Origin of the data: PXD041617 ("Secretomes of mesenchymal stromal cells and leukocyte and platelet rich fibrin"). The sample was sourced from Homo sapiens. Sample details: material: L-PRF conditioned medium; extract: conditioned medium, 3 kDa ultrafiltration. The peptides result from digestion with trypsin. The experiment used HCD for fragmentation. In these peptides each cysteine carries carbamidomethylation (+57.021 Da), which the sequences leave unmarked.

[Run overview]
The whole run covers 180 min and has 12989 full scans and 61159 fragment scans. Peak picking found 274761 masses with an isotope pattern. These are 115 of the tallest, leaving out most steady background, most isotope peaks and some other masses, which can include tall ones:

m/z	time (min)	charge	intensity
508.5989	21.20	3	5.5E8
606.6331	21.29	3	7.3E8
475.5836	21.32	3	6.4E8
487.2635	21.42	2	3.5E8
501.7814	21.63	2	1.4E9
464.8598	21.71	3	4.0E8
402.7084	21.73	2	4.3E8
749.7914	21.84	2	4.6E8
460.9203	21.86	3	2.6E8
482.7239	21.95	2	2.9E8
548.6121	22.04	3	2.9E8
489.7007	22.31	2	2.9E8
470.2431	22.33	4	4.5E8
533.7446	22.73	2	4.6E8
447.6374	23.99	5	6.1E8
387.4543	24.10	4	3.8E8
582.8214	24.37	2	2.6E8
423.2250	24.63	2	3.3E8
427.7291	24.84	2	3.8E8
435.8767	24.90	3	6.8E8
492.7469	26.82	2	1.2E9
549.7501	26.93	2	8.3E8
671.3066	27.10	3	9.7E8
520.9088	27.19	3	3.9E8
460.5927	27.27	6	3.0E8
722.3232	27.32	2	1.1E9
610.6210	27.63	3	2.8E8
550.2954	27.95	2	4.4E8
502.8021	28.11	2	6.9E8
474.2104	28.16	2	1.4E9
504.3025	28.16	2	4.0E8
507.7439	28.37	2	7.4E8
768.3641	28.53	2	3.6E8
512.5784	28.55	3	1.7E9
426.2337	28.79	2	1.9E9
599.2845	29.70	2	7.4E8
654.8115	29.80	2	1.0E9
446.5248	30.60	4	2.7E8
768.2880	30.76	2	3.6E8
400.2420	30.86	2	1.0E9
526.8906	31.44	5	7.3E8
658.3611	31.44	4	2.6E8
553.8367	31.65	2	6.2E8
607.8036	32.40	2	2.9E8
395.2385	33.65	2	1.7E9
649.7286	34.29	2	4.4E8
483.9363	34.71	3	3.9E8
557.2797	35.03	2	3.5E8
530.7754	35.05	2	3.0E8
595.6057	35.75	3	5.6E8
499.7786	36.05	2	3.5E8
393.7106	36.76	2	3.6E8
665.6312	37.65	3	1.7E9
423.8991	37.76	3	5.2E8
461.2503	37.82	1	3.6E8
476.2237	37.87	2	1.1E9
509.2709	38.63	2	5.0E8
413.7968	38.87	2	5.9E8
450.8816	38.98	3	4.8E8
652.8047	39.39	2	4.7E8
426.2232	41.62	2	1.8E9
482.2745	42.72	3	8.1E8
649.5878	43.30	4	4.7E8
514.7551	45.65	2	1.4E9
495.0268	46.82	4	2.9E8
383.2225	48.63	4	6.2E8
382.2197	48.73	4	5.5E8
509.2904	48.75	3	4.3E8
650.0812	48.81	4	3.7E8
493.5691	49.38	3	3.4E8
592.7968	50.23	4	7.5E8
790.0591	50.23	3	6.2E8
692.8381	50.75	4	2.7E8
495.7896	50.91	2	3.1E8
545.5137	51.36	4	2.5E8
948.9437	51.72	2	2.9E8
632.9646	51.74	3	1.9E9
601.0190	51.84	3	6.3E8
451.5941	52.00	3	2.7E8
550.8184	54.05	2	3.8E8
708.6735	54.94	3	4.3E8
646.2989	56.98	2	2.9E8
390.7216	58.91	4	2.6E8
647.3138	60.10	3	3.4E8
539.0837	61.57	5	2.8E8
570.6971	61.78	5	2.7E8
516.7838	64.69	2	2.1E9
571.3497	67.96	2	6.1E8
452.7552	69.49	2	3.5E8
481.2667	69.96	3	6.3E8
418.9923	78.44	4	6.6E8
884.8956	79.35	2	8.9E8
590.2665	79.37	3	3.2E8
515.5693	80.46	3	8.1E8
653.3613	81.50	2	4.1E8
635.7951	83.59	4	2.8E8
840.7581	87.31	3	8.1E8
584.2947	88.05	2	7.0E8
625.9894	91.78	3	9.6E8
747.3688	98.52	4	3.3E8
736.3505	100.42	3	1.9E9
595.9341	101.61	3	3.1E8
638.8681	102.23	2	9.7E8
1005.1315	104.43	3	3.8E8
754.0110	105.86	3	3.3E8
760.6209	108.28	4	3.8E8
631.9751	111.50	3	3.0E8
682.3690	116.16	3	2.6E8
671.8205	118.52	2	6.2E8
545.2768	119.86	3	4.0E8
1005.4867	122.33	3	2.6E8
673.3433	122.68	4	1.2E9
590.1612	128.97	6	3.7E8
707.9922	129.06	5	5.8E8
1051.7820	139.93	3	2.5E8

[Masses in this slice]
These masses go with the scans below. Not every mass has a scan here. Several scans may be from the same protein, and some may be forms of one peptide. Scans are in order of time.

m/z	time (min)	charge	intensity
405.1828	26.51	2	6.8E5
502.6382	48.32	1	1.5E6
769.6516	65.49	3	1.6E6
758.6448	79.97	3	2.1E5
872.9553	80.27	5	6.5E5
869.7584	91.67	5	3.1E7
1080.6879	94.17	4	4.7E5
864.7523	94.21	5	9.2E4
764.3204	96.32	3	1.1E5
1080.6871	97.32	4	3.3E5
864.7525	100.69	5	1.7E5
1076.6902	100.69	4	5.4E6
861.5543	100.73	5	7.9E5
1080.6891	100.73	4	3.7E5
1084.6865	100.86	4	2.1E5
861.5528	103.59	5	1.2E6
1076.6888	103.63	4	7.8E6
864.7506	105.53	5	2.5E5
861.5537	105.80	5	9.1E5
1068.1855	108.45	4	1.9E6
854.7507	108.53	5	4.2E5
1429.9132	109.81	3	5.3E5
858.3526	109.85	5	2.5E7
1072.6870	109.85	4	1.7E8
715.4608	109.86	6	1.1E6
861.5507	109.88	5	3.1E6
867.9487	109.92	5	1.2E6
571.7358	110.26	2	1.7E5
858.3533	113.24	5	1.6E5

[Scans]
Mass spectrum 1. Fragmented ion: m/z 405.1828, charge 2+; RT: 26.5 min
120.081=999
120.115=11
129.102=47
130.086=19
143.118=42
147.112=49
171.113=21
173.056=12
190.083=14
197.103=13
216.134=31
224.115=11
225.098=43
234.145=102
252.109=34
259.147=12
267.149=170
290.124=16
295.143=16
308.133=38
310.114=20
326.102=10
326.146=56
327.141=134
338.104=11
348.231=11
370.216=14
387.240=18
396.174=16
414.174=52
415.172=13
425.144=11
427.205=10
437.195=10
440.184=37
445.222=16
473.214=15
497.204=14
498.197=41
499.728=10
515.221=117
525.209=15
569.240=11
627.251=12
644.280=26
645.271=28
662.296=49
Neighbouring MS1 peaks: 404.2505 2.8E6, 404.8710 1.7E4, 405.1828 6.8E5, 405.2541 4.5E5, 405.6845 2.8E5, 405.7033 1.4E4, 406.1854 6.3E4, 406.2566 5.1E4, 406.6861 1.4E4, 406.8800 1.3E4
Marked peaks: 120.08 [immonium F] | 173.06 [y2-NH3+] | 190.08 [y2+] | 197.10 [int(SH-CO)] | 224.12 [int(HN-CO)] | 225.10 [int(SH)] | 252.11 [int(HN)] | 267.15 [a2+] | 295.14 [b2+] | 308.13 [int(TSH-H2O)] | 310.11 [y3-NH3+] | 326.15 [int(TSH)] | 327.14 [y3+] | 396.17 [p-H2O++] | 414.17 [y4+] | 473.21 [int(FTSH)] | 498.20 [y5-NH3+] | 515.22 [y5+] | 644.28 [y6-H2O+] | 662.30 [y6+]
Proposed peptide: FFTSHNG
Assignment confidence: 99%
Source protein: Fibrinogen gamma chain (FGG, P02679)

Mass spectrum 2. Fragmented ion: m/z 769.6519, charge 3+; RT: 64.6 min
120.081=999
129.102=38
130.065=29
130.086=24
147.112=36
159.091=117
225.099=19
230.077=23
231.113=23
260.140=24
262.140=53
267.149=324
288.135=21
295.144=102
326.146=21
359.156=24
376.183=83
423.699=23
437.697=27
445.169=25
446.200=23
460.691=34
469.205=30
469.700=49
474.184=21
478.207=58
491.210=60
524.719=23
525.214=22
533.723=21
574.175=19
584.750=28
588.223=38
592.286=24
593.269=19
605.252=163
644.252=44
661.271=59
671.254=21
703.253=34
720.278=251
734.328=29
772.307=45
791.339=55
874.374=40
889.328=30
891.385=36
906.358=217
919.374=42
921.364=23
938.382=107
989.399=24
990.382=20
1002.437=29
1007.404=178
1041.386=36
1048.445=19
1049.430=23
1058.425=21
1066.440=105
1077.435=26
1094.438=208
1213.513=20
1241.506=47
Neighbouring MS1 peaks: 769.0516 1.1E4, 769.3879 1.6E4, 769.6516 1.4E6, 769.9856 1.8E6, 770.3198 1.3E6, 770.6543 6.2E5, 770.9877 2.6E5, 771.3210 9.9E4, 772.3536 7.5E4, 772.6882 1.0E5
Marked peaks: 120.08 [immonium F] | 129.10 [y1-H2O+] | 130.09 [y1-NH3+] | 147.11 [y1+] | 159.09 [immonium W] | 225.10 [int(SH)] | 230.08 [int(DN)] | 260.14 [int(TW-CO)] | 262.14 [y2+] | 267.15 [a2+] | 288.14 [int(TW)] | 295.14 [b2+] | 326.15 [int(TSH)] | 359.16 [y3-NH3+] | 376.18 [y3+] | 445.17 [y7-NH3++] | 460.69 [b8-H2O++] | 469.70 [b8++] | 474.18 [y4-NH3+] | 491.21 [y4+] | 524.72 [b9-H2O++] | 525.21 [b9-NH3++] | 533.72 [b9++] | 588.22 [y5-NH3+] | 605.25 [y5+] | 703.25 [y6-NH3+] | 720.28 [y6+] | 734.33 [b6+] | 791.34 [b7+] | 889.33 [y7-NH3+] | 906.36 [y7+] | 921.36 [b8-NH3+] | 938.38 [b8+] | 989.40 [y8-H2O+] | 990.38 [y8-NH3+] | 1002.44 [b9-CH4SO+] | 1007.40 [y8+] | 1066.44 [b9+] | 1094.44 [y9+] | 1213.51 [b10+] | 1241.51 [y10+]
Proposed peptide: FFTSHNGM(+15.99)QFSTWDNDNDK
Assignment confidence: 99%
Source protein: Fibrinogen gamma chain (FGG, P02679)

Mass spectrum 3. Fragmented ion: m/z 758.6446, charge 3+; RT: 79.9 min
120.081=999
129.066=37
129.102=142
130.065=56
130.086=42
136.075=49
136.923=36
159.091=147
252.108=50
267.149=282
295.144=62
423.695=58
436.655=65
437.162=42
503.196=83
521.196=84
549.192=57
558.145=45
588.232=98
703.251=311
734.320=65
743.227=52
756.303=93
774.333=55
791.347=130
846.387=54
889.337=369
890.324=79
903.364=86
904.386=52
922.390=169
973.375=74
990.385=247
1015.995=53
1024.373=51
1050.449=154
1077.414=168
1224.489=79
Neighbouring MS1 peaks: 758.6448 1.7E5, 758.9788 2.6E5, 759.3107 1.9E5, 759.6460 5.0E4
Marked peaks: 120.08 [immonium F] | 129.10 [y1-H2O+] | 130.09 [y1-NH3+] | 159.09 [immonium W] | 252.11 [int(HN)] | 267.15 [a2+] | 295.14 [b2+] | 436.66 [y7-NH3++] | 588.23 [y5+] | 703.25 [y6+] | 734.32 [b6+] | 774.33 [b7-NH3+] | 791.35 [b7+] | 889.34 [y7+] | 904.39 [b8-H2O+] | 922.39 [b8+] | 990.39 [y8+] | 1050.45 [b9+] | 1077.41 [y9+] | 1224.49 [y10+]
Proposed peptide: FFTSHNGMQFSTWDN(-17.03)DNDK
Assignment confidence: 35%
Other contenders: FFTSHNGMQFSTWDNDN(-17.03)DK (35%); something unlisted (30%)
The doubt is over which residue is modified.
Source protein: Fibrinogen gamma chain (FGG, P02679), if the peptide is right

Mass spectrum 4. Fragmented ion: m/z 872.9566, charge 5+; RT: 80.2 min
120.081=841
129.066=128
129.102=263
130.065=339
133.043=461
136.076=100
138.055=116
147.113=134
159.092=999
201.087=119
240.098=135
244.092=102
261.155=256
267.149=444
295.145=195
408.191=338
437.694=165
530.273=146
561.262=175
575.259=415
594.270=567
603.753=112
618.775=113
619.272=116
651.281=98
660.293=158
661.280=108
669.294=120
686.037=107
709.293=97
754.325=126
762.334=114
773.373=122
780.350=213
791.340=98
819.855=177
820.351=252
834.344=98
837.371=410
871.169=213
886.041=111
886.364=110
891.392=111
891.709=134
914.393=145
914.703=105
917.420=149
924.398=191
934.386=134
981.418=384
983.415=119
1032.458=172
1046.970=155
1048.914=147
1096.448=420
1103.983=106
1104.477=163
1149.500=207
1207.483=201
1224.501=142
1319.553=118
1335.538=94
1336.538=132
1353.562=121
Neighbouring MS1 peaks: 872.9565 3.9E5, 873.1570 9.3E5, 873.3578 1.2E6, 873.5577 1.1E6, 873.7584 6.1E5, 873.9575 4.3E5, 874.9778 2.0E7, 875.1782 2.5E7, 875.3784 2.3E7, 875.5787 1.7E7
Marked peaks: -
Proposed peptide: no reliable match

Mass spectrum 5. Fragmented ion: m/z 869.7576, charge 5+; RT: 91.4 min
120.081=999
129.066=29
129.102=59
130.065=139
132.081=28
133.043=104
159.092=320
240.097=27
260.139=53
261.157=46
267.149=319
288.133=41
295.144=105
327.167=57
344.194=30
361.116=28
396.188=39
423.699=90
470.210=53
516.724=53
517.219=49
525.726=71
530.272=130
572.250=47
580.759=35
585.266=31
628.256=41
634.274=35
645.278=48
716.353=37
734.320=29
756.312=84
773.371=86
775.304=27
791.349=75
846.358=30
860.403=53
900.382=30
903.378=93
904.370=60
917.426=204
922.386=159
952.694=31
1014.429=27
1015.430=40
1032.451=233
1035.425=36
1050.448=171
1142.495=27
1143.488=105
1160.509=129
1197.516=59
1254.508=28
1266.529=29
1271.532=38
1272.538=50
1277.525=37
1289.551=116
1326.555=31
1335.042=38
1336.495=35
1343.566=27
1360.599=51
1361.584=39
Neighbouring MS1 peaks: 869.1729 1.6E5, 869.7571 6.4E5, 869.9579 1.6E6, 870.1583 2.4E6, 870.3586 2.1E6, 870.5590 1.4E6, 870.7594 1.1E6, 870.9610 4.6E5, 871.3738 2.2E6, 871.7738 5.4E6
Marked peaks: -
Proposed peptide: not identified

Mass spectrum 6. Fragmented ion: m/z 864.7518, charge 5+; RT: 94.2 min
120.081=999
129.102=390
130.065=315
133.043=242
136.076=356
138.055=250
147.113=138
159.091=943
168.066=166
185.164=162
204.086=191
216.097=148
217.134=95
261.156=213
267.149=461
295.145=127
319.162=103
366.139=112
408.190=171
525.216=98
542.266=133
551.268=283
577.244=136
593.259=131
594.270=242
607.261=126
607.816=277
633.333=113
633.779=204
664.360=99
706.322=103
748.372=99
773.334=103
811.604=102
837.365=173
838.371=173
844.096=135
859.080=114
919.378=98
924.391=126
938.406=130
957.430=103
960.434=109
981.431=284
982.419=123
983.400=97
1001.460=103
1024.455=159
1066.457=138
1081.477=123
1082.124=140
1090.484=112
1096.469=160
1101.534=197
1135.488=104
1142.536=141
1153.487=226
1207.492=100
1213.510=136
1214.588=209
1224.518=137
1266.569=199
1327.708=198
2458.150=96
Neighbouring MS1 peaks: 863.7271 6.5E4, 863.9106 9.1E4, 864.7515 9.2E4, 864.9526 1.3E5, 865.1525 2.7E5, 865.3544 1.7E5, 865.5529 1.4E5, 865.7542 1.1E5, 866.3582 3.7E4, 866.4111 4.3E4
Relative to scan 2, this peptide measures about 2012.79 Da heavier. Shared peaks include scan 2's b2+, b9+, b10+ and y1+.
Marked peaks: 120.08 [immonium F] | 129.10 [y1-H2O+] | 133.04 [immonium C(cam)] | 147.11 [y1+] | 159.09 [immonium W] | 261.16 [y2+] | 267.15 [a2+] | 295.15 [b2+] | 408.19 [y3+] | 525.22 [b9-NH3++] | 577.24 [y4-NH3+] | 594.27 [y4+] | 607.26 [b10++] | 773.33 [b7-H2O+] | 837.37 [y6+] | 838.37 [y6+ 13C] | 924.39 [y7+] | 981.43 [y8+] | 1066.46 [b9+] | 1096.47 [y9+] | 1207.49 [y10-NH3+] | 1213.51 [b10+] | 1224.52 [y10+]
Proposed peptide: FFTSHNGM(+15.99)QFSTWDNDNDKFEGNCAEQDGSGWWM(+15.99)NK
Assignment confidence: 90%
Source protein: Fibrinogen gamma chain (FGG, P02679)

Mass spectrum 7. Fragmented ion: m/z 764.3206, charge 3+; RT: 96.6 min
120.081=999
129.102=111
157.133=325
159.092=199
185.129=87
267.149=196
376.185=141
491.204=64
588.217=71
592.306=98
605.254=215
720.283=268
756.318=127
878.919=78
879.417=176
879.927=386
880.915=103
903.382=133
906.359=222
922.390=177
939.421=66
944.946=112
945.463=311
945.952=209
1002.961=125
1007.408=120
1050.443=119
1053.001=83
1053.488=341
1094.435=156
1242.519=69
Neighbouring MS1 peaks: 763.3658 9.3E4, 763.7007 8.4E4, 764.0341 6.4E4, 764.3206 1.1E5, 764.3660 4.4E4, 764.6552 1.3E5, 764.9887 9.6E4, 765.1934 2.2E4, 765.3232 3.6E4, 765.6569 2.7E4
Against scan 2, this peptide measures about 15.99 Da lighter. Recurring here: scan 2's y3+, y4+, y5+, y6+, y7+, y8+ and y9+. Moved by the same mass: that scan's b8+ to 922.39, b9+ to 1050.44.
Marked peaks: 120.08 [immonium F] | 129.10 [y1-H2O+] | 159.09 [immonium W] | 267.15 [a2+] | 376.19 [y3+] | 491.20 [y4+] | 588.22 [y5-NH3+] | 605.25 [y5+] | 720.28 [y6+] | 906.36 [y7+] | 922.39 [b8+] | 1007.41 [y8+] | 1050.44 [b9+] | 1094.44 [y9+]
Proposed peptide: FFTSHNGMQFSTWDNDNDK
Assignment confidence: 99%
Source protein: Fibrinogen gamma chain (FGG, P02679)

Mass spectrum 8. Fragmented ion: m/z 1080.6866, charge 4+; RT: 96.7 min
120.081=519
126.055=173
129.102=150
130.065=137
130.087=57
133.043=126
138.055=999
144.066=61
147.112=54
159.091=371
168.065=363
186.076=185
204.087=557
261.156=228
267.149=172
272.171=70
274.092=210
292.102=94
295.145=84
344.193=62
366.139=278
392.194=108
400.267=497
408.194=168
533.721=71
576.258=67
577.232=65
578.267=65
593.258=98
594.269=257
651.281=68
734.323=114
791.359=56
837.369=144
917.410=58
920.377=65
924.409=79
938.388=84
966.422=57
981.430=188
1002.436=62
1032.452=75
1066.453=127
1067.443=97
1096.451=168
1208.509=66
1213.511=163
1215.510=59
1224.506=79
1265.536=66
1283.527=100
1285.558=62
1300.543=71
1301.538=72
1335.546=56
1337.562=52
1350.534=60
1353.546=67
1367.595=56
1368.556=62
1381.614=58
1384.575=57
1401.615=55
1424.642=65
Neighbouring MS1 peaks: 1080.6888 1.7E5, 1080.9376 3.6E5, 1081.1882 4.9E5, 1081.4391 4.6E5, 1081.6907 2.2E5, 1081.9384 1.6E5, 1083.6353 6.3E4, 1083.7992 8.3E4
Same neutral mass as scan 6, in a different charge state, but 2 min later. Shared peaks include scan 6's y2+, y3+, y4+, y6+, y7+, y8+, y9+ and y10+.
Marked peaks: 120.08 [immonium F] | 129.10 [y1-H2O+] | 130.09 [y1-NH3+] | 133.04 [immonium C(cam)] | 147.11 [y1+] | 159.09 [immonium W] | 261.16 [y2+] | 267.15 [a2+] | 295.15 [b2+] | 344.19 [y3-CH4SO+] | 408.19 [y3+] | 533.72 [b9++] | 576.26 [y4-H2O+] | 594.27 [y4+] | 734.32 [b6+] | 791.36 [b7+] | 837.37 [y6+] | 920.38 [b8-H2O+] | 924.41 [y7+] | 938.39 [b8+] | 981.43 [y8+] | 1032.45 [y9-CH4SO+] | 1066.45 [b9+] | 1096.45 [y9+] | 1213.51 [b10+] | 1224.51 [y10+] | 1283.53 [b11-NH3+] | 1300.54 [b11+] | 1301.54 [b11+ 13C] | 1335.55 [y11-H2O+] | 1353.55 [y11+] | 1368.56 [b23++] | 1384.58 [b12-NH3+] | 1401.62 [b12+]
Proposed peptide: FFTSHNGM(+15.99)QFSTWDNDNDKFEGNCAEQDGSGWWM(+15.99)NK
Assignment confidence: 98%
Source protein: Fibrinogen gamma chain (FGG, P02679)

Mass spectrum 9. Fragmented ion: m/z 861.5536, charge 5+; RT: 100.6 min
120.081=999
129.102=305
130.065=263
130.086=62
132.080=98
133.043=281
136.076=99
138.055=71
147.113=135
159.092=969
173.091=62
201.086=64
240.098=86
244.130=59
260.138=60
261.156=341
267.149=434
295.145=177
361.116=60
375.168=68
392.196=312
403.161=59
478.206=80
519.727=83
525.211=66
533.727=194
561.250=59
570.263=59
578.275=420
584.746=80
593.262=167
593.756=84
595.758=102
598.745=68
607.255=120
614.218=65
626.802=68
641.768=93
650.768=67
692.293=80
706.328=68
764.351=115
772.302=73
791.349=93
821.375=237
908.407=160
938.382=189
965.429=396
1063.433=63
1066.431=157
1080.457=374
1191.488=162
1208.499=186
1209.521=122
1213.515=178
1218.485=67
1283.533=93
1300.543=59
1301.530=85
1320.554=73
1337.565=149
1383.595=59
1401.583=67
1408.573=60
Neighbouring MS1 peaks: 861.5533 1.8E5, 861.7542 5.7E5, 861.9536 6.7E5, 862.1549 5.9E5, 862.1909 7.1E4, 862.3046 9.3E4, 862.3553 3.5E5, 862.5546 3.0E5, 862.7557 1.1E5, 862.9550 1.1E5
Relative to scan 8, the neutral mass is about 15.99 Da lighter. Shared peaks include scan 8's b7+, b8+, b9+, b9++, b10+, b11+, y1+ and y2+. Shifted by that mass: that scan's y4+ to 578.28, y6+ to 821.38, y7+ to 908.41, y8+ to 965.43, y9+ to 1080.46.
Marked peaks: 120.08 [immonium F] | 129.10 [y1-H2O+] | 130.09 [y1-NH3+] | 133.04 [immonium C(cam)] | 147.11 [y1+] | 159.09 [immonium W] | 173.09 [int(AE-CO)] | 201.09 [int(AE)] | 244.13 [y2-NH3+] | 261.16 [y2+] | 267.15 [a2+] | 295.15 [b2+] | 361.12 [int(CAE)] | 375.17 [y3-NH3+] | 392.20 [y3+] | 403.16 [int(TWD)] | 525.21 [b9-NH3++] | 533.73 [b9++] | 561.25 [y4-NH3+] | 578.28 [y4+] | 595.76 [y10-H2O++] | 598.75 [b10-NH3++] | 607.26 [b10++] | 641.77 [b11-H2O++] | 650.77 [b11++] | 692.29 [b12-H2O++] | 764.35 [y5+] | 791.35 [b7+] | 821.38 [y6+] | 908.41 [y7+] | 938.38 [b8+] | 965.43 [y8+] | 1063.43 [y9-NH3+] | 1066.43 [b9+] | 1080.46 [y9+] | 1191.49 [y10-NH3+] | 1208.50 [y10+] | 1209.52 [b20-H2O++] | 1213.52 [b10+] | 1218.49 [b20++] | 1283.53 [b11-NH3+] | 1300.54 [b11+] | 1301.53 [y22++] | 1320.55 [y11-NH3+] | 1337.57 [y11+] | 1383.60 [b12-H2O+] | 1401.58 [b12+] | 1408.57 [y12+]
Proposed peptide: FFTSHNGM(+15.99)QFSTWDNDNDKFEGNCAEQDGSGWWMNK
Assignment confidence: 99%
Source protein: Fibrinogen gamma chain (FGG, P02679)

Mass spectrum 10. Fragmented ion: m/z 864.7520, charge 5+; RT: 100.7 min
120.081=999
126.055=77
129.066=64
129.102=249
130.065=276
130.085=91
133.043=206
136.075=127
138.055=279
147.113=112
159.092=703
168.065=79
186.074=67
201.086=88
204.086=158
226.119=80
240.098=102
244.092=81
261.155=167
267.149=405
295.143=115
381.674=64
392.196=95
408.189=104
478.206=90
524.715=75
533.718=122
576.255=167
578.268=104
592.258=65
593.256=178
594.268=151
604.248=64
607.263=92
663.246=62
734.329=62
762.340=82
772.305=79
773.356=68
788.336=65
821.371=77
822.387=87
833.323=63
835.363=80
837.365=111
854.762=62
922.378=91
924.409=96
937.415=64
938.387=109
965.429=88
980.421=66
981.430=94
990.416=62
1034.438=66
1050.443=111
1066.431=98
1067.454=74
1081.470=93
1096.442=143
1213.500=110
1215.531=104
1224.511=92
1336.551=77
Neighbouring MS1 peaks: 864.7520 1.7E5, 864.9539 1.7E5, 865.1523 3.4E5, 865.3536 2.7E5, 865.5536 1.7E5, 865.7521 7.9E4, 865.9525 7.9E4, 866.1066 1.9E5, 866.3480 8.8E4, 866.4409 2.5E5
Same precursor as scan 6, but 6 min later. The peaks in common include that scan's y1+, y2+, y3+, y4+, y6+, y7+, y8+ and y10+.
Marked peaks: 120.08 [immonium F] | 129.10 [y1-H2O+] | 130.09 [y1-NH3+] | 133.04 [immonium C(cam)] | 147.11 [y1+] | 159.09 [immonium W] | 201.09 [int(AE)] | 244.09 [int(QD)] | 261.16 [y2+] | 267.15 [a2+] | 295.14 [b2+] | 408.19 [y3+] | 524.72 [b9-H2O++] | 533.72 [b9++] | 576.26 [y4-H2O+] | 594.27 [y4+] | 604.25 [y10-NH3++] | 607.26 [b10++] | 734.33 [b6+] | 837.37 [y6+] | 924.41 [y7+] | 938.39 [b8+] | 981.43 [y8+] | 1066.43 [b9+] | 1096.44 [y9+] | 1213.50 [b10+] | 1224.51 [y10+] | 1336.55 [y11-NH3+]
Proposed peptide: FFTSHNGM(+15.99)QFSTWDNDNDKFEGNCAEQDGSGWWM(+15.99)NK
Assignment confidence: 90%
Source protein: Fibrinogen gamma chain (FGG, P02679)

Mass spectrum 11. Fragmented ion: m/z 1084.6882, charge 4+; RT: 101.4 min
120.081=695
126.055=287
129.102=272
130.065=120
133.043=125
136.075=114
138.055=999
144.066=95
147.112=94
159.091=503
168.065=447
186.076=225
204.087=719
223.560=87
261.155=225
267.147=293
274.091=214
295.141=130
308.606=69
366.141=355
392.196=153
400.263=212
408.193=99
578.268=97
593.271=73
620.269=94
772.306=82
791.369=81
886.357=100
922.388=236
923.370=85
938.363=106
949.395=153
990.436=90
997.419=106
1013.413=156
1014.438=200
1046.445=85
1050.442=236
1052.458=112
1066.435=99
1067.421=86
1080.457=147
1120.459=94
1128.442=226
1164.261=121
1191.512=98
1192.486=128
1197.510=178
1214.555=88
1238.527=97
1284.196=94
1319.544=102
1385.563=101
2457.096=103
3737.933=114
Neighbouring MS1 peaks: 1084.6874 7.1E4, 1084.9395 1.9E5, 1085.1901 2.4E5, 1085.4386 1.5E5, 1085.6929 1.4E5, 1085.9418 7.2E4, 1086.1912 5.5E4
Marked peaks: 120.08 [immonium F] | 129.10 [y1-H2O+] | 133.04 [immonium C(cam)] | 147.11 [y1+] | 159.09 [immonium W] | 261.16 [y2+] | 267.15 [a2+] | 295.14 [b2+] | 408.19 [y3+] | 922.39 [b8+] | 949.40 [b16-H2O++] | 1013.41 [y8+] | 1050.44 [b9+] | 1128.44 [y9+] | 1197.51 [b10+]
Proposed peptide: FFTSHNGMQFSTWDNDNDKFEGNCAEQDGSGW(+31.99)WM(+15.99)NK
Assignment confidence: 15%
Other contenders: FFTSHNGMQFSTWDNDNDKFEGNCAEQDGSGWW(+31.99)M(+15.99)NK (15%); FFTSHNGMQFSTWDNDNDKFEGNCAEQDGSGW(+31.99)W(+15.99)MNK (10%); something unlisted (60%)
The doubt is over which residue is modified.
Source protein: Fibrinogen gamma chain (FGG, P02679), if the peptide is right

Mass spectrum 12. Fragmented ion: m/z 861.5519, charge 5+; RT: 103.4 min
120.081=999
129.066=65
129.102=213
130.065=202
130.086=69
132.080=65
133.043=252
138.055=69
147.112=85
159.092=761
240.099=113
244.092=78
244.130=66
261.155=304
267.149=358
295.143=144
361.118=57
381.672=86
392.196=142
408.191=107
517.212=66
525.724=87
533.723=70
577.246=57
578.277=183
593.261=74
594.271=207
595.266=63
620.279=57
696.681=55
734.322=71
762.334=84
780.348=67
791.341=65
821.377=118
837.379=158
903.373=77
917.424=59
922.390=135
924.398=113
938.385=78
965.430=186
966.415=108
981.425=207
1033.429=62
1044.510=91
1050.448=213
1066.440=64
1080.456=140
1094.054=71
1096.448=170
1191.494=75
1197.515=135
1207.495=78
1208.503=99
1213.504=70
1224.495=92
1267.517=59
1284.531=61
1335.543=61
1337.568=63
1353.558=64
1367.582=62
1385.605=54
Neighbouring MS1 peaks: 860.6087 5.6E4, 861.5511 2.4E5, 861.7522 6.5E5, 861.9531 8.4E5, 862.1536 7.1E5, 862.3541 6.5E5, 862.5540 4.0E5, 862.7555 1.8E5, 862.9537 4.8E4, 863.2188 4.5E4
Same precursor as scan 9, but 3 min later. A modification may sit on another residue here, which would move the fragments between the two sites. The peaks in common include scan 9's b2+, b7+, y1+ and y2+.
Marked peaks: 120.08 [immonium F] | 129.10 [y1-H2O+] | 130.09 [y1-NH3+] | 133.04 [immonium C(cam)] | 147.11 [y1+] | 159.09 [immonium W] | 244.09 [int(QD)] | 244.13 [y2-NH3+] | 261.16 [y2+] | 267.15 [a2+] | 295.14 [b2+] | 361.12 [int(CAE)] | 408.19 [y3+] | 517.21 [b9-NH3++] | 525.72 [b9++] | 577.25 [y4-NH3+] | 594.27 [y4+] | 620.28 [b5+] | 734.32 [b6+] | 780.35 [y5+] | 791.34 [b7+] | 837.38 [y6+] | 917.42 [y8-CH4SO+] | 922.39 [b8+] | 924.40 [y7+] | 981.43 [y8+] | 1033.43 [b9-NH3+] | 1050.45 [b9+] | 1080.46 [y18++] | 1096.45 [y9+] | 1197.52 [b10+] | 1207.50 [y10-NH3+] | 1208.50 [y10-NH3+ 13C] | 1224.50 [y10+] | 1267.52 [b11-NH3+] | 1284.53 [b11+] | 1335.54 [y11-H2O+] | 1353.56 [y11+] | 1367.58 [b12-H2O+] | 1385.61 [b12+]
Proposed peptide: FFTSHNGMQFSTWDNDNDKFEGNCAEQDGSGWWM(+15.99)NK
Assignment confidence: 95%
Source protein: Fibrinogen gamma chain (FGG, P02679)

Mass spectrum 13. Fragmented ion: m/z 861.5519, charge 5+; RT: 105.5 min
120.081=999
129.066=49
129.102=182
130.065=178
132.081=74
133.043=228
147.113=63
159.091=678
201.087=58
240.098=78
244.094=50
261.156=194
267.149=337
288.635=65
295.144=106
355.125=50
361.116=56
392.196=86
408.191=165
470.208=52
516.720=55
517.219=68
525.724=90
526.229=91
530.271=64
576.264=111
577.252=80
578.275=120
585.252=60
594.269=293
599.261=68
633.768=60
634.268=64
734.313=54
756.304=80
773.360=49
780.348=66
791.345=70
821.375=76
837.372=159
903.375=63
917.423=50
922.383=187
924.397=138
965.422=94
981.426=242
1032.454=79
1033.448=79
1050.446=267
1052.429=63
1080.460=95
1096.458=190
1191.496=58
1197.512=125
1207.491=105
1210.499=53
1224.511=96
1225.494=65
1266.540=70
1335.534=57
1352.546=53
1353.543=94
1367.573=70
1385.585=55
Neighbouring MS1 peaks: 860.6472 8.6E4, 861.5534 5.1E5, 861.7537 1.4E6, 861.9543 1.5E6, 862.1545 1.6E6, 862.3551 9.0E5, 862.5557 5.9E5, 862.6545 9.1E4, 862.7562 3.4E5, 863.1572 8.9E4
Same precursor as scan 12, but 2 min later. The peaks in common include scan 12's y5+, y6+, y7+, y8+, y9+, y10+, y11+ and y18++.
Marked peaks: 120.08 [immonium F] | 129.10 [y1-H2O+] | 133.04 [immonium C(cam)] | 147.11 [y1+] | 159.09 [immonium W] | 201.09 [int(AE)] | 244.09 [int(QD)] | 261.16 [y2+] | 267.15 [a2+] | 295.14 [b2+] | 361.12 [int(CAE)] | 408.19 [y3+] | 516.72 [b9-H2O++] | 517.22 [b9-NH3++] | 525.72 [b9++] | 526.23 [b9++ 13C] | 530.27 [y4-CH4SO+] | 577.25 [y4-NH3+] | 594.27 [y4+] | 599.26 [b10++] | 633.77 [b11-H2O++] | 634.27 [b11-NH3++] | 734.31 [b6+] | 780.35 [y5+] | 791.35 [b7+] | 837.37 [y6+] | 917.42 [y8-CH4SO+] | 922.38 [b8+] | 924.40 [y7+] | 981.43 [y8+] | 1032.45 [y9-CH4SO+] | 1033.45 [y9-CH4SO+ 13C] | 1050.45 [b9+] | 1080.46 [y18++] | 1096.46 [y9+] | 1197.51 [b10+] | 1207.49 [y10-NH3+] | 1210.50 [b20++] | 1224.51 [y10+] | 1266.54 [b11-H2O+] | 1335.53 [y11-H2O+] | 1353.54 [y11+] | 1367.57 [b12-H2O+] | 1385.59 [b12+]
Proposed peptide: FFTSHNGMQFSTWDNDNDKFEGNCAEQDGSGWWM(+15.99)NK
Assignment confidence: 98%
Source protein: Fibrinogen gamma chain (FGG, P02679)

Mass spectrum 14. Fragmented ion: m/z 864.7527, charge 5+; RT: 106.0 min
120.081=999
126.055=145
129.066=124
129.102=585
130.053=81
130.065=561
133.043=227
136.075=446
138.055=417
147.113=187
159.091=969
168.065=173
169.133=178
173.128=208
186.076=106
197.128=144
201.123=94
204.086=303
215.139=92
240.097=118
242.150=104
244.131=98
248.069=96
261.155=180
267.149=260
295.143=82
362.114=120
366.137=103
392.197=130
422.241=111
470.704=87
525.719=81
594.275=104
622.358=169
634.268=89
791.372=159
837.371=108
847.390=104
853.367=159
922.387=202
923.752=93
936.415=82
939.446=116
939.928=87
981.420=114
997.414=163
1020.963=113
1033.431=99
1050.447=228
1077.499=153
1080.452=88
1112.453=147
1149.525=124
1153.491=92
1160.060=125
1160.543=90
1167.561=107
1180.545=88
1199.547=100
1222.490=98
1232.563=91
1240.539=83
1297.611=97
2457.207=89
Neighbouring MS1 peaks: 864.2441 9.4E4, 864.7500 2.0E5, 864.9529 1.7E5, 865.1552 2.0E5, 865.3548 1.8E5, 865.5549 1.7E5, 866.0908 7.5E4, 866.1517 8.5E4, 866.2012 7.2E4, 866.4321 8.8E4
Marked peaks: 120.08 [immonium F] | 129.10 [y1-H2O+] | 133.04 [immonium C(cam)] | 147.11 [y1+] | 159.09 [immonium W] | 244.13 [y2-NH3+] | 261.16 [y2+] | 267.15 [a2+] | 295.14 [b2+] | 392.20 [y3+] | 470.70 [y7++] | 525.72 [b9++] | 634.27 [b11-NH3++] | 853.37 [y6+] | 922.39 [b8+] | 997.41 [y8+] | 1033.43 [b9-NH3+] | 1050.45 [b9+] | 1112.45 [y9+] | 1222.49 [y10-H2O+]
Proposed peptide: FFTSHNGMQFSTWDNDNDKFEGNCAEQDGSGW(+31.99)WMNK
Assignment confidence: 20%
Other contenders: FFTSHNGMQFSTWDNDNDKFEGNCAEQDGSGWW(+31.99)MNK (20%); something unlisted (60%)
The doubt is over which residue is modified.
Source protein: Fibrinogen gamma chain (FGG, P02679), if the peptide is right

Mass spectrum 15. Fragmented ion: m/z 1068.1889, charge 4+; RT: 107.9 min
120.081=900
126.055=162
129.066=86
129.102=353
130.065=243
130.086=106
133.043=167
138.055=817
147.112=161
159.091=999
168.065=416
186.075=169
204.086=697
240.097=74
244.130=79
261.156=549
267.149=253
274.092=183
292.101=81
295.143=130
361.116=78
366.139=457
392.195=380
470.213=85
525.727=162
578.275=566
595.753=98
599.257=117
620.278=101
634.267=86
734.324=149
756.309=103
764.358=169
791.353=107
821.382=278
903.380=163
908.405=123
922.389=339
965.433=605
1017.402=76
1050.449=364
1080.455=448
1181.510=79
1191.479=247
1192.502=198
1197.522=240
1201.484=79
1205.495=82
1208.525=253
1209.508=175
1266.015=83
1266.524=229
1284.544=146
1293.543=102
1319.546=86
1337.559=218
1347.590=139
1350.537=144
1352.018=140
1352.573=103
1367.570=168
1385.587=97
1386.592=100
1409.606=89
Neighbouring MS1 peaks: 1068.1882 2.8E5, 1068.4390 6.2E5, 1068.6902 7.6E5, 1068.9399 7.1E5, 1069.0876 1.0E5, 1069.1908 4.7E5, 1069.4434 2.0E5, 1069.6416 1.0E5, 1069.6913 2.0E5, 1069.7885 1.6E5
Marked peaks: -
Proposed peptide: unknown

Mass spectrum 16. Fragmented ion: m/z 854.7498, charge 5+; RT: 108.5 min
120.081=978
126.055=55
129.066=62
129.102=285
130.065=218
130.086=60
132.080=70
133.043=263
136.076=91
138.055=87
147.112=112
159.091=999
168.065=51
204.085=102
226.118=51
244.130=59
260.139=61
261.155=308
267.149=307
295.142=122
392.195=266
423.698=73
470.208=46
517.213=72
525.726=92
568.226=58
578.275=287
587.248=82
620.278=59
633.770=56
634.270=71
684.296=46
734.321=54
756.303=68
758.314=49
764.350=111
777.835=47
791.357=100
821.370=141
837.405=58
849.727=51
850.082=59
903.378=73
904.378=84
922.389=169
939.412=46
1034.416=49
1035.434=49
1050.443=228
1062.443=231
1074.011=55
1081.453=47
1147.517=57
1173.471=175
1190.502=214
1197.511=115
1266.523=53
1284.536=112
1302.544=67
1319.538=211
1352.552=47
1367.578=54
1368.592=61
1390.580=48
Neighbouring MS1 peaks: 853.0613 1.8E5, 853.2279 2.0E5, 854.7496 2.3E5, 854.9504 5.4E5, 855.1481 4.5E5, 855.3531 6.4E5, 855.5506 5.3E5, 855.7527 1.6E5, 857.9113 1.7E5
Marked peaks: 120.08 [immonium F] | 129.10 [y1-H2O+] | 130.09 [y1-NH3+] | 133.04 [immonium C(cam)] | 147.11 [y1+] | 159.09 [immonium W] | 244.13 [y2-NH3+] | 261.16 [y2+] | 267.15 [a2+] | 295.14 [b2+] | 392.20 [y3+] | 517.21 [b9-NH3++] | 525.73 [b9++] | 578.28 [y4+] | 587.25 [y10-NH3++] | 620.28 [b5+] | 633.77 [b11-H2O++] | 634.27 [b11-NH3++] | 684.30 [b12-H2O++] | 734.32 [b6+] | 758.31 [b19+++] | 764.35 [y5+] | 777.84 [b13-NH3++] | 821.37 [y6+] | 904.38 [b8-H2O+] | 922.39 [b8+] | 1050.44 [b9+] | 1062.44 [y9+] | 1173.47 [y10-NH3+] | 1190.50 [y10+] | 1197.51 [b10+] | 1266.52 [b11-H2O+] | 1284.54 [b11+] | 1319.54 [y11+] | 1367.58 [b12-H2O+] | 1368.59 [b12-H2O+ 13C] | 1390.58 [y12+]
Proposed peptide: FFTSHNGMQFSTWDNDNDKFEGNCAEQD(-18.01)GSGWWMNK
Assignment confidence: 45%
Other contenders: FFTSHNGMQFSTWDNDNDKFEGNCAEQDGS(-18.01)GWWMNK (40%)
The doubt is over which residue is modified.
Source protein: Fibrinogen gamma chain (FGG, P02679)

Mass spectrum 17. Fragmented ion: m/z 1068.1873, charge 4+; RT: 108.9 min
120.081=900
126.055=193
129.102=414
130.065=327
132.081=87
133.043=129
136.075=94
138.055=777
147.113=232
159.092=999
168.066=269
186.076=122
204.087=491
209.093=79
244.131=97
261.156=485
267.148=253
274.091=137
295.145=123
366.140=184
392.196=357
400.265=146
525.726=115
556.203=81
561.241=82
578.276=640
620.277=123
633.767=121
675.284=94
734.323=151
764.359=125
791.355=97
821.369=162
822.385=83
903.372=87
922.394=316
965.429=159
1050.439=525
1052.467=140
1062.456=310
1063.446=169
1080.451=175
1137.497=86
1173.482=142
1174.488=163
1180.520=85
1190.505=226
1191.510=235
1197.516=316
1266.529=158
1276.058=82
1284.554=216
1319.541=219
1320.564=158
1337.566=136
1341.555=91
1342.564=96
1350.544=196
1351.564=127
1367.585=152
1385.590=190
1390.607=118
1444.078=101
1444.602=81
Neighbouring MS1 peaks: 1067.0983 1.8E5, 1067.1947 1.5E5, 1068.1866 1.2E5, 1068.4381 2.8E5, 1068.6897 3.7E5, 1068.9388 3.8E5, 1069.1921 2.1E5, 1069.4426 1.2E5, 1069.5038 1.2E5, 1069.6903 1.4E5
Marked peaks: -
Proposed peptide: not identified

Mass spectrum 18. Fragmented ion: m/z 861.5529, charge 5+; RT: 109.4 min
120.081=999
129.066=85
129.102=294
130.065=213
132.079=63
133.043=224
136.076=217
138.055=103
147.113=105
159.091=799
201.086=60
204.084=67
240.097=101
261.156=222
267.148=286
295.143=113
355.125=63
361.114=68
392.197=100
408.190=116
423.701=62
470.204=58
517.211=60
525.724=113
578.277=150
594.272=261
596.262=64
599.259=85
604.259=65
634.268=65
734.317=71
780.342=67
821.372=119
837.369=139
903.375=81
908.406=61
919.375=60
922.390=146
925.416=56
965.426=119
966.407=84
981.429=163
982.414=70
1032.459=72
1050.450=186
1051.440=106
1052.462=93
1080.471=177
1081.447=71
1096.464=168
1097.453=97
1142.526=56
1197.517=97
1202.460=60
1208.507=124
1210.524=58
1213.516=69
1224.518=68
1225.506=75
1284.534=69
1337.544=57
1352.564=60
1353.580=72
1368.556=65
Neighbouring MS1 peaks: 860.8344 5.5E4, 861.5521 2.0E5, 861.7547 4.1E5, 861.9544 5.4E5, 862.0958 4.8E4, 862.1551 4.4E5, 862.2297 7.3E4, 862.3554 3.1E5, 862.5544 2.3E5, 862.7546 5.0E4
The same precursor as scan 9, but 9 min later. A modification may sit on another residue here, which would move the fragments between the two sites. The peaks in common include scan 9's b2+, y1+ and y2+.
Marked peaks: 120.08 [immonium F] | 129.10 [y1-H2O+] | 133.04 [immonium C(cam)] | 147.11 [y1+] | 159.09 [immonium W] | 201.09 [int(AE)] | 261.16 [y2+] | 267.15 [a2+] | 295.14 [b2+] | 408.19 [y3+] | 517.21 [b9-NH3++] | 525.72 [b9++] | 594.27 [y4+] | 599.26 [b10++] | 634.27 [b11-NH3++] | 734.32 [b6+] | 780.34 [y5+] | 837.37 [y6+] | 922.39 [b8+] | 981.43 [y8+] | 1032.46 [y9-CH4SO+] | 1050.45 [b9+] | 1096.46 [y9+] | 1197.52 [b10+] | 1210.52 [b20++] | 1224.52 [y10+] | 1284.53 [b11+] | 1368.56 [b12-NH3+]
Proposed peptide: FFTSHNGMQFSTWDNDNDKFEGNCAEQDGSGWWM(+15.99)NK
Assignment confidence: 75%
Other contenders: FFTSHNGMQFSTW(+15.99)DNDNDKFEGNCAEQDGSGWWMNK (15%)
The doubt is over which residue is modified.
Source protein: Fibrinogen gamma chain (FGG, P02679)

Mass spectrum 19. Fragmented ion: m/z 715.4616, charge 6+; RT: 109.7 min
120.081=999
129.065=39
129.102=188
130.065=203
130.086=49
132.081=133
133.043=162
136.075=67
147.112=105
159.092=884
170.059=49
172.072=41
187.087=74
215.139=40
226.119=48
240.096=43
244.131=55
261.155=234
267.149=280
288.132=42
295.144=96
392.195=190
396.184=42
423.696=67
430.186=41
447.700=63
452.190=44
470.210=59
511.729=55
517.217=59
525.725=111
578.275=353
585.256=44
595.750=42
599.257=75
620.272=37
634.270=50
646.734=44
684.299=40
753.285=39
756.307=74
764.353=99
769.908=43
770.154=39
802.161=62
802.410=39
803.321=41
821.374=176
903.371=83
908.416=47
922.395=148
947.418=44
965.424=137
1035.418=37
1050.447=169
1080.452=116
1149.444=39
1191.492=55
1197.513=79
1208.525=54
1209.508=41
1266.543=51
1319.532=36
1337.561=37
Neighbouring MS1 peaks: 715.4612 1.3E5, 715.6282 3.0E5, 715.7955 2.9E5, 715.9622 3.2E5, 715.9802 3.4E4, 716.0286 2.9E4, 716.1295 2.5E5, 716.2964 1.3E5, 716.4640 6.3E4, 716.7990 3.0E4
Compared with scan 12, the neutral mass is about 16.00 Da lighter. The peaks in common include that scan's b2+, b5+, b8+, b9+, b9++, b10+, y1+ and y2+. Shifted by that mass: that scan's y3+ to 392.20, y4+ to 578.28, y5+ to 764.35, y6+ to 821.37, y7+ to 908.42.
Marked peaks: 120.08 [immonium F] | 129.10 [y1-H2O+] | 130.09 [y1-NH3+] | 133.04 [immonium C(cam)] | 147.11 [y1+] | 159.09 [immonium W] | 172.07 [int(NG)] | 244.13 [y2-NH3+] | 261.16 [y2+] | 267.15 [a2+] | 288.13 [int(TW)] | 295.14 [b2+] | 392.20 [y3+] | 430.19 [int(GWW)] | 517.22 [b9-NH3++] | 525.73 [b9++] | 578.28 [y4+] | 595.75 [y10-H2O++] | 599.26 [b10++] | 620.27 [b5+] | 634.27 [b11-NH3++] | 684.30 [b12-H2O++] | 764.35 [y5+] | 821.37 [y6+] | 908.42 [y7+] | 922.40 [b8+] | 947.42 [y8-H2O+] | 965.42 [y8+] | 1050.45 [b9+] | 1080.45 [y9+] | 1191.49 [y10-NH3+] | 1197.51 [b10+] | 1208.53 [y10+] | 1266.54 [b11-H2O+] | 1319.53 [y11-H2O+] | 1337.56 [y11+]
Proposed peptide: FFTSHNGMQFSTWDNDNDKFEGNCAEQDGSGWWMNK
Assignment confidence: 90%
Source protein: Fibrinogen gamma chain (FGG, P02679)

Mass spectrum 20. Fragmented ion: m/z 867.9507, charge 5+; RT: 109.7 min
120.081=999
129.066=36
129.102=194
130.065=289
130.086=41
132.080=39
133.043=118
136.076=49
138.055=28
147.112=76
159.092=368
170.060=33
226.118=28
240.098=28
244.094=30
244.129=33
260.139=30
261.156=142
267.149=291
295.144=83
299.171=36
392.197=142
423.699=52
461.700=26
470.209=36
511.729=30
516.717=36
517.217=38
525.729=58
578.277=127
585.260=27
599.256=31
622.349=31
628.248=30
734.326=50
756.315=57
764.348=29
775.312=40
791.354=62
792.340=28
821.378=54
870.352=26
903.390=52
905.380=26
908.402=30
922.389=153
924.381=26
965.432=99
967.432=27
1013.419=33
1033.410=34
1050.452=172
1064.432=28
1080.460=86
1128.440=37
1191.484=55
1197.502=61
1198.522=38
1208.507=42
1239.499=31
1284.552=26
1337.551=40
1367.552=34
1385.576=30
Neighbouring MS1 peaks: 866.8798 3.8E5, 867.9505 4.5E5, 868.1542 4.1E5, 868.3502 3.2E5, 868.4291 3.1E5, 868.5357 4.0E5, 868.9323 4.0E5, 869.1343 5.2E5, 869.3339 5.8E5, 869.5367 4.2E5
Marked peaks: 120.08 [immonium F] | 129.10 [y1-H2O+] | 130.09 [y1-NH3+] | 133.04 [immonium C(cam)] | 147.11 [y1+] | 159.09 [immonium W] | 244.09 [int(QD)] | 244.13 [y2-NH3+] | 261.16 [y2+] | 267.15 [a2+] | 295.14 [b2+] | 392.20 [y3+] | 461.70 [b8++] | 516.72 [b9-H2O++] | 517.22 [b9-NH3++] | 525.73 [b9++] | 599.26 [b10++] | 734.33 [b6+] | 791.35 [b7+] | 922.39 [b8+] | 1013.42 [y8+] | 1033.41 [b9-NH3+] | 1050.45 [b9+] | 1128.44 [y9+] | 1197.50 [b10+] | 1239.50 [y31+++] | 1284.55 [b11+] | 1367.55 [y11-H2O+] | 1385.58 [b12+]
Proposed peptide: FFTSHNGMQFSTWDNDNDKFEGNCAEQDGSGW(+31.99)W(+15.99)MNK
Assignment confidence: 30%
Other contenders: something unlisted (70%)
Source protein: Fibrinogen gamma chain (FGG, P02679), if the peptide is right

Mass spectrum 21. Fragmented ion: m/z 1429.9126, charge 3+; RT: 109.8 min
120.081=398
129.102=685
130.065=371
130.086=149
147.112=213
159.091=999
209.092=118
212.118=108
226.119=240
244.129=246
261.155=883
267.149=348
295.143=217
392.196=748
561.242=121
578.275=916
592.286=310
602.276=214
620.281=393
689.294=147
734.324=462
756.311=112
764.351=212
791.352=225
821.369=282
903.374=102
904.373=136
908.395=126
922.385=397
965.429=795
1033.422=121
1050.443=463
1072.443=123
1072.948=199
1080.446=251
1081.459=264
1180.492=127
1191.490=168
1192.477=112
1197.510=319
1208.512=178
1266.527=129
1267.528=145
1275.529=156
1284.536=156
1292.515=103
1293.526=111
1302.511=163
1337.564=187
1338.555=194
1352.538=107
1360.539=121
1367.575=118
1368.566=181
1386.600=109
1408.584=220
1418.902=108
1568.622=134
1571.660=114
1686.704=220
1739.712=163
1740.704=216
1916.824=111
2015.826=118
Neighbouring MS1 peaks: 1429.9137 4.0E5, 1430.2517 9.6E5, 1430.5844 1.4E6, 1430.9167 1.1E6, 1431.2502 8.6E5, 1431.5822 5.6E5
Same neutral mass as scan 19, in a different charge state and at about the same time. Shared peaks include scan 19's y4+, y5+, y6+, y7+, y8+, y9+, y10+ and y11+.
Marked peaks: 120.08 [immonium F] | 129.10 [y1-H2O+] | 130.09 [y1-NH3+] | 147.11 [y1+] | 159.09 [immonium W] | 244.13 [y2-NH3+] | 261.16 [y2+] | 267.15 [a2+] | 295.14 [b2+] | 392.20 [y3+] | 561.24 [y4-NH3+] | 578.28 [y4+] | 592.29 [a5+] | 602.28 [b5-H2O+] | 620.28 [b5+] | 734.32 [b6+] | 764.35 [y5+] | 791.35 [b7+] | 821.37 [y6+] | 904.37 [b8-H2O+] | 908.40 [y7+] | 922.39 [b8+] | 965.43 [y8+] | 1033.42 [b9-NH3+] | 1050.44 [b9+] | 1072.44 [y18++] | 1072.95 [y18++ 13C] | 1080.45 [y9+] | 1081.46 [y9+ 13C] | 1180.49 [b10-NH3+] | 1191.49 [y10-NH3+] | 1197.51 [b10+] | 1208.51 [y10+] | 1266.53 [b11-H2O+] | 1267.53 [b11-NH3+] | 1284.54 [b11+] | 1292.52 [y22-H2O++] | 1337.56 [y11+] | 1360.54 [b23++] | 1367.58 [b12-H2O+] | 1368.57 [b12-NH3+] | 1408.58 [y12+] | 1568.62 [y13+] | 1571.66 [b13+] | 1686.70 [b14+] | 1740.70 [y29-NH3++]
Proposed peptide: FFTSHNGMQFSTWDNDNDKFEGNCAEQDGSGWWMNK
Assignment confidence: 99%
Source protein: Fibrinogen gamma chain (FGG, P02679)

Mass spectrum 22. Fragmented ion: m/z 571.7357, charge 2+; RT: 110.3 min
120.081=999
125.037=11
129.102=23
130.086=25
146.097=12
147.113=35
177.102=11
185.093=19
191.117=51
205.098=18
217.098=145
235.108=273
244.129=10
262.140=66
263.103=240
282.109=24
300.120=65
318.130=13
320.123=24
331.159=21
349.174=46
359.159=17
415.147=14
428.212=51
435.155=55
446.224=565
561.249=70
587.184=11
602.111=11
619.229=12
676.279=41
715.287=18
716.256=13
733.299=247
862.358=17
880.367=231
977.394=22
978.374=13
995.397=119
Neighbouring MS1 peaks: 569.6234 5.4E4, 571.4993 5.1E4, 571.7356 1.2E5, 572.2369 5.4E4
Marked peaks: 120.08 [immonium F] | 129.10 [y1-H2O+] | 130.09 [y1-NH3+] | 147.11 [y1+] | 177.10 [int(FG-CO)] | 185.09 [int(PS)] | 205.10 [int(FG)] | 235.11 [a2+] | 244.13 [y2-H2O+] | 262.14 [y2+] | 263.10 [b2+] | 282.11 [int(DPS-H2O)] | 300.12 [int(DPS)] | 320.12 [int(DFG)] | 331.16 [y3-H2O+] | 349.17 [y3+] | 415.15 [int(DDPS)] | 428.21 [y4-H2O+] | 446.22 [y4+] | 561.25 [y5+] | 676.28 [y6+] | 715.29 [y7-H2O+] | 733.30 [y7+] | 862.36 [y8-H2O+] | 880.37 [y8+] | 977.39 [y9-H2O+] | 978.37 [y9-NH3+] | 995.40 [y9+]
Proposed peptide: FDFGDDPSDK
Assignment confidence: 99%
Source protein: Fibrinogen gamma chain (FGG, P02679)

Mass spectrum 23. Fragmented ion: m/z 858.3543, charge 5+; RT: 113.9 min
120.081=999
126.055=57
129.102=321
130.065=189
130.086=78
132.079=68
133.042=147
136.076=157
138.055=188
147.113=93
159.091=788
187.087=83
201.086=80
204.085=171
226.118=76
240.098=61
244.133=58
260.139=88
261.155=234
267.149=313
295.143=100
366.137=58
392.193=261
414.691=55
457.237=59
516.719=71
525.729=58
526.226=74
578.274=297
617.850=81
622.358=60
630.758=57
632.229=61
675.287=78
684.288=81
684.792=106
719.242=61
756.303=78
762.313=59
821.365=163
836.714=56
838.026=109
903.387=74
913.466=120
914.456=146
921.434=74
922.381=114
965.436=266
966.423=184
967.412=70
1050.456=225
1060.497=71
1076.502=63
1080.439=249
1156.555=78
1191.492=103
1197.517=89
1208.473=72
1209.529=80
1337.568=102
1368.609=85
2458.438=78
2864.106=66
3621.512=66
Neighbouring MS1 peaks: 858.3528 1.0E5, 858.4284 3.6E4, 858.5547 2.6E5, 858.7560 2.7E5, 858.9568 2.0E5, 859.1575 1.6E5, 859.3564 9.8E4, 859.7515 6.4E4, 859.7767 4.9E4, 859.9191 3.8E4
Same neutral mass as scan 19, in a different charge state, but 4 min later. Shared peaks include scan 19's y1+, y2+, y3+, y4+, y6+, y8+, y9+ and y11+.
Marked peaks: 120.08 [immonium F] | 129.10 [y1-H2O+] | 130.09 [y1-NH3+] | 133.04 [immonium C(cam)] | 147.11 [y1+] | 159.09 [immonium W] | 201.09 [int(AE)] | 244.13 [y2-NH3+] | 261.16 [y2+] | 267.15 [a2+] | 295.14 [b2+] | 392.19 [y3+] | 516.72 [b9-H2O++] | 525.73 [b9++] | 526.23 [b9++ 13C] | 578.27 [y4+] | 684.29 [b12-H2O++] | 684.79 [b12-NH3++] | 821.37 [y6+] | 922.38 [b8+] | 965.44 [y8+] | 1050.46 [b9+] | 1080.44 [y9+] | 1191.49 [y10-NH3+] | 1197.52 [b10+] | 1337.57 [y11+]
Proposed peptide: FFTSHNGMQFSTWDNDNDKFEGNCAEQDGSGWWMNK
Assignment confidence: 90%
Source protein: Fibrinogen gamma chain (FGG, P02679)

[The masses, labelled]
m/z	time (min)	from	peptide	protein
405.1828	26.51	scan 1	FFTSHNG	FGG
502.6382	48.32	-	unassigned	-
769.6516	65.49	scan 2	FFTSHNGM(+15.99)QFSTWDNDNDK	FGG
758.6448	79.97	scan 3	FFTSHNGMQFSTWDN(-17.03)DNDK (only a guess)	FGG, if the peptide is right
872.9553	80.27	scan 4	unassigned	-
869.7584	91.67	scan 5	unassigned	-
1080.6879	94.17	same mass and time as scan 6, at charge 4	FFTSHNGM(+15.99)QFSTWDNDNDKFEGNCAEQDGSGWWM(+15.99)NK	FGG
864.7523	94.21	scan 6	FFTSHNGM(+15.99)QFSTWDNDNDKFEGNCAEQDGSGWWM(+15.99)NK	FGG
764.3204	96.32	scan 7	FFTSHNGMQFSTWDNDNDK	FGG
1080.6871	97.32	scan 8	FFTSHNGM(+15.99)QFSTWDNDNDKFEGNCAEQDGSGWWM(+15.99)NK	FGG
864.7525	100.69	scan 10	FFTSHNGM(+15.99)QFSTWDNDNDKFEGNCAEQDGSGWWM(+15.99)NK	FGG
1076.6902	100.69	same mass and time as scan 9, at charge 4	FFTSHNGM(+15.99)QFSTWDNDNDKFEGNCAEQDGSGWWMNK	FGG
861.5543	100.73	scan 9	FFTSHNGM(+15.99)QFSTWDNDNDKFEGNCAEQDGSGWWMNK	FGG
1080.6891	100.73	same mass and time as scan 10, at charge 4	FFTSHNGM(+15.99)QFSTWDNDNDKFEGNCAEQDGSGWWM(+15.99)NK	FGG
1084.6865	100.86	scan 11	FFTSHNGMQFSTWDNDNDKFEGNCAEQDGSGW(+31.99)WM(+15.99)NK (only a guess)	FGG, if the peptide is right
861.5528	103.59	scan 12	FFTSHNGMQFSTWDNDNDKFEGNCAEQDGSGWWM(+15.99)NK	FGG
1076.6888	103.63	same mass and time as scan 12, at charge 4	FFTSHNGMQFSTWDNDNDKFEGNCAEQDGSGWWM(+15.99)NK	FGG
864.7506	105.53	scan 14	FFTSHNGMQFSTWDNDNDKFEGNCAEQDGSGW(+31.99)WMNK (only a guess)	FGG, if the peptide is right
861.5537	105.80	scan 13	FFTSHNGMQFSTWDNDNDKFEGNCAEQDGSGWWM(+15.99)NK	FGG
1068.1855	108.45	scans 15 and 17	unassigned	-
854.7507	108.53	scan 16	FFTSHNGMQFSTWDNDNDKFEGNCAEQD(-18.01)GSGWWMNK (site uncertain)	FGG
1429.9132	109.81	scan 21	FFTSHNGMQFSTWDNDNDKFEGNCAEQDGSGWWMNK	FGG
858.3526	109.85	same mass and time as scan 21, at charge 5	FFTSHNGMQFSTWDNDNDKFEGNCAEQDGSGWWMNK	FGG
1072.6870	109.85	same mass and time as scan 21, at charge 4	FFTSHNGMQFSTWDNDNDKFEGNCAEQDGSGWWMNK	FGG
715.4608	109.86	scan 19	FFTSHNGMQFSTWDNDNDKFEGNCAEQDGSGWWMNK	FGG
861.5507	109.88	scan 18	FFTSHNGMQFSTWDNDNDKFEGNCAEQDGSGWWM(+15.99)NK (site uncertain)	FGG
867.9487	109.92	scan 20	FFTSHNGMQFSTWDNDNDKFEGNCAEQDGSGW(+31.99)W(+15.99)MNK (only a guess)	FGG, if the peptide is right
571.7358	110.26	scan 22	FDFGDDPSDK	FGG
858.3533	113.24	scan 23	FFTSHNGMQFSTWDNDNDKFEGNCAEQDGSGWWMNK	FGG

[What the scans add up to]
- Scans 1, 2, 6, 7, 8, 9, 10, 12, 13, 16, 18, 19, 21, 22 and 23: 4 peptides of Fibrinogen gamma chain (FGG, P02679). These scans cover residues 319-364 of its 453 residues. Scans 3, 11, 14 and 20 may belong here too.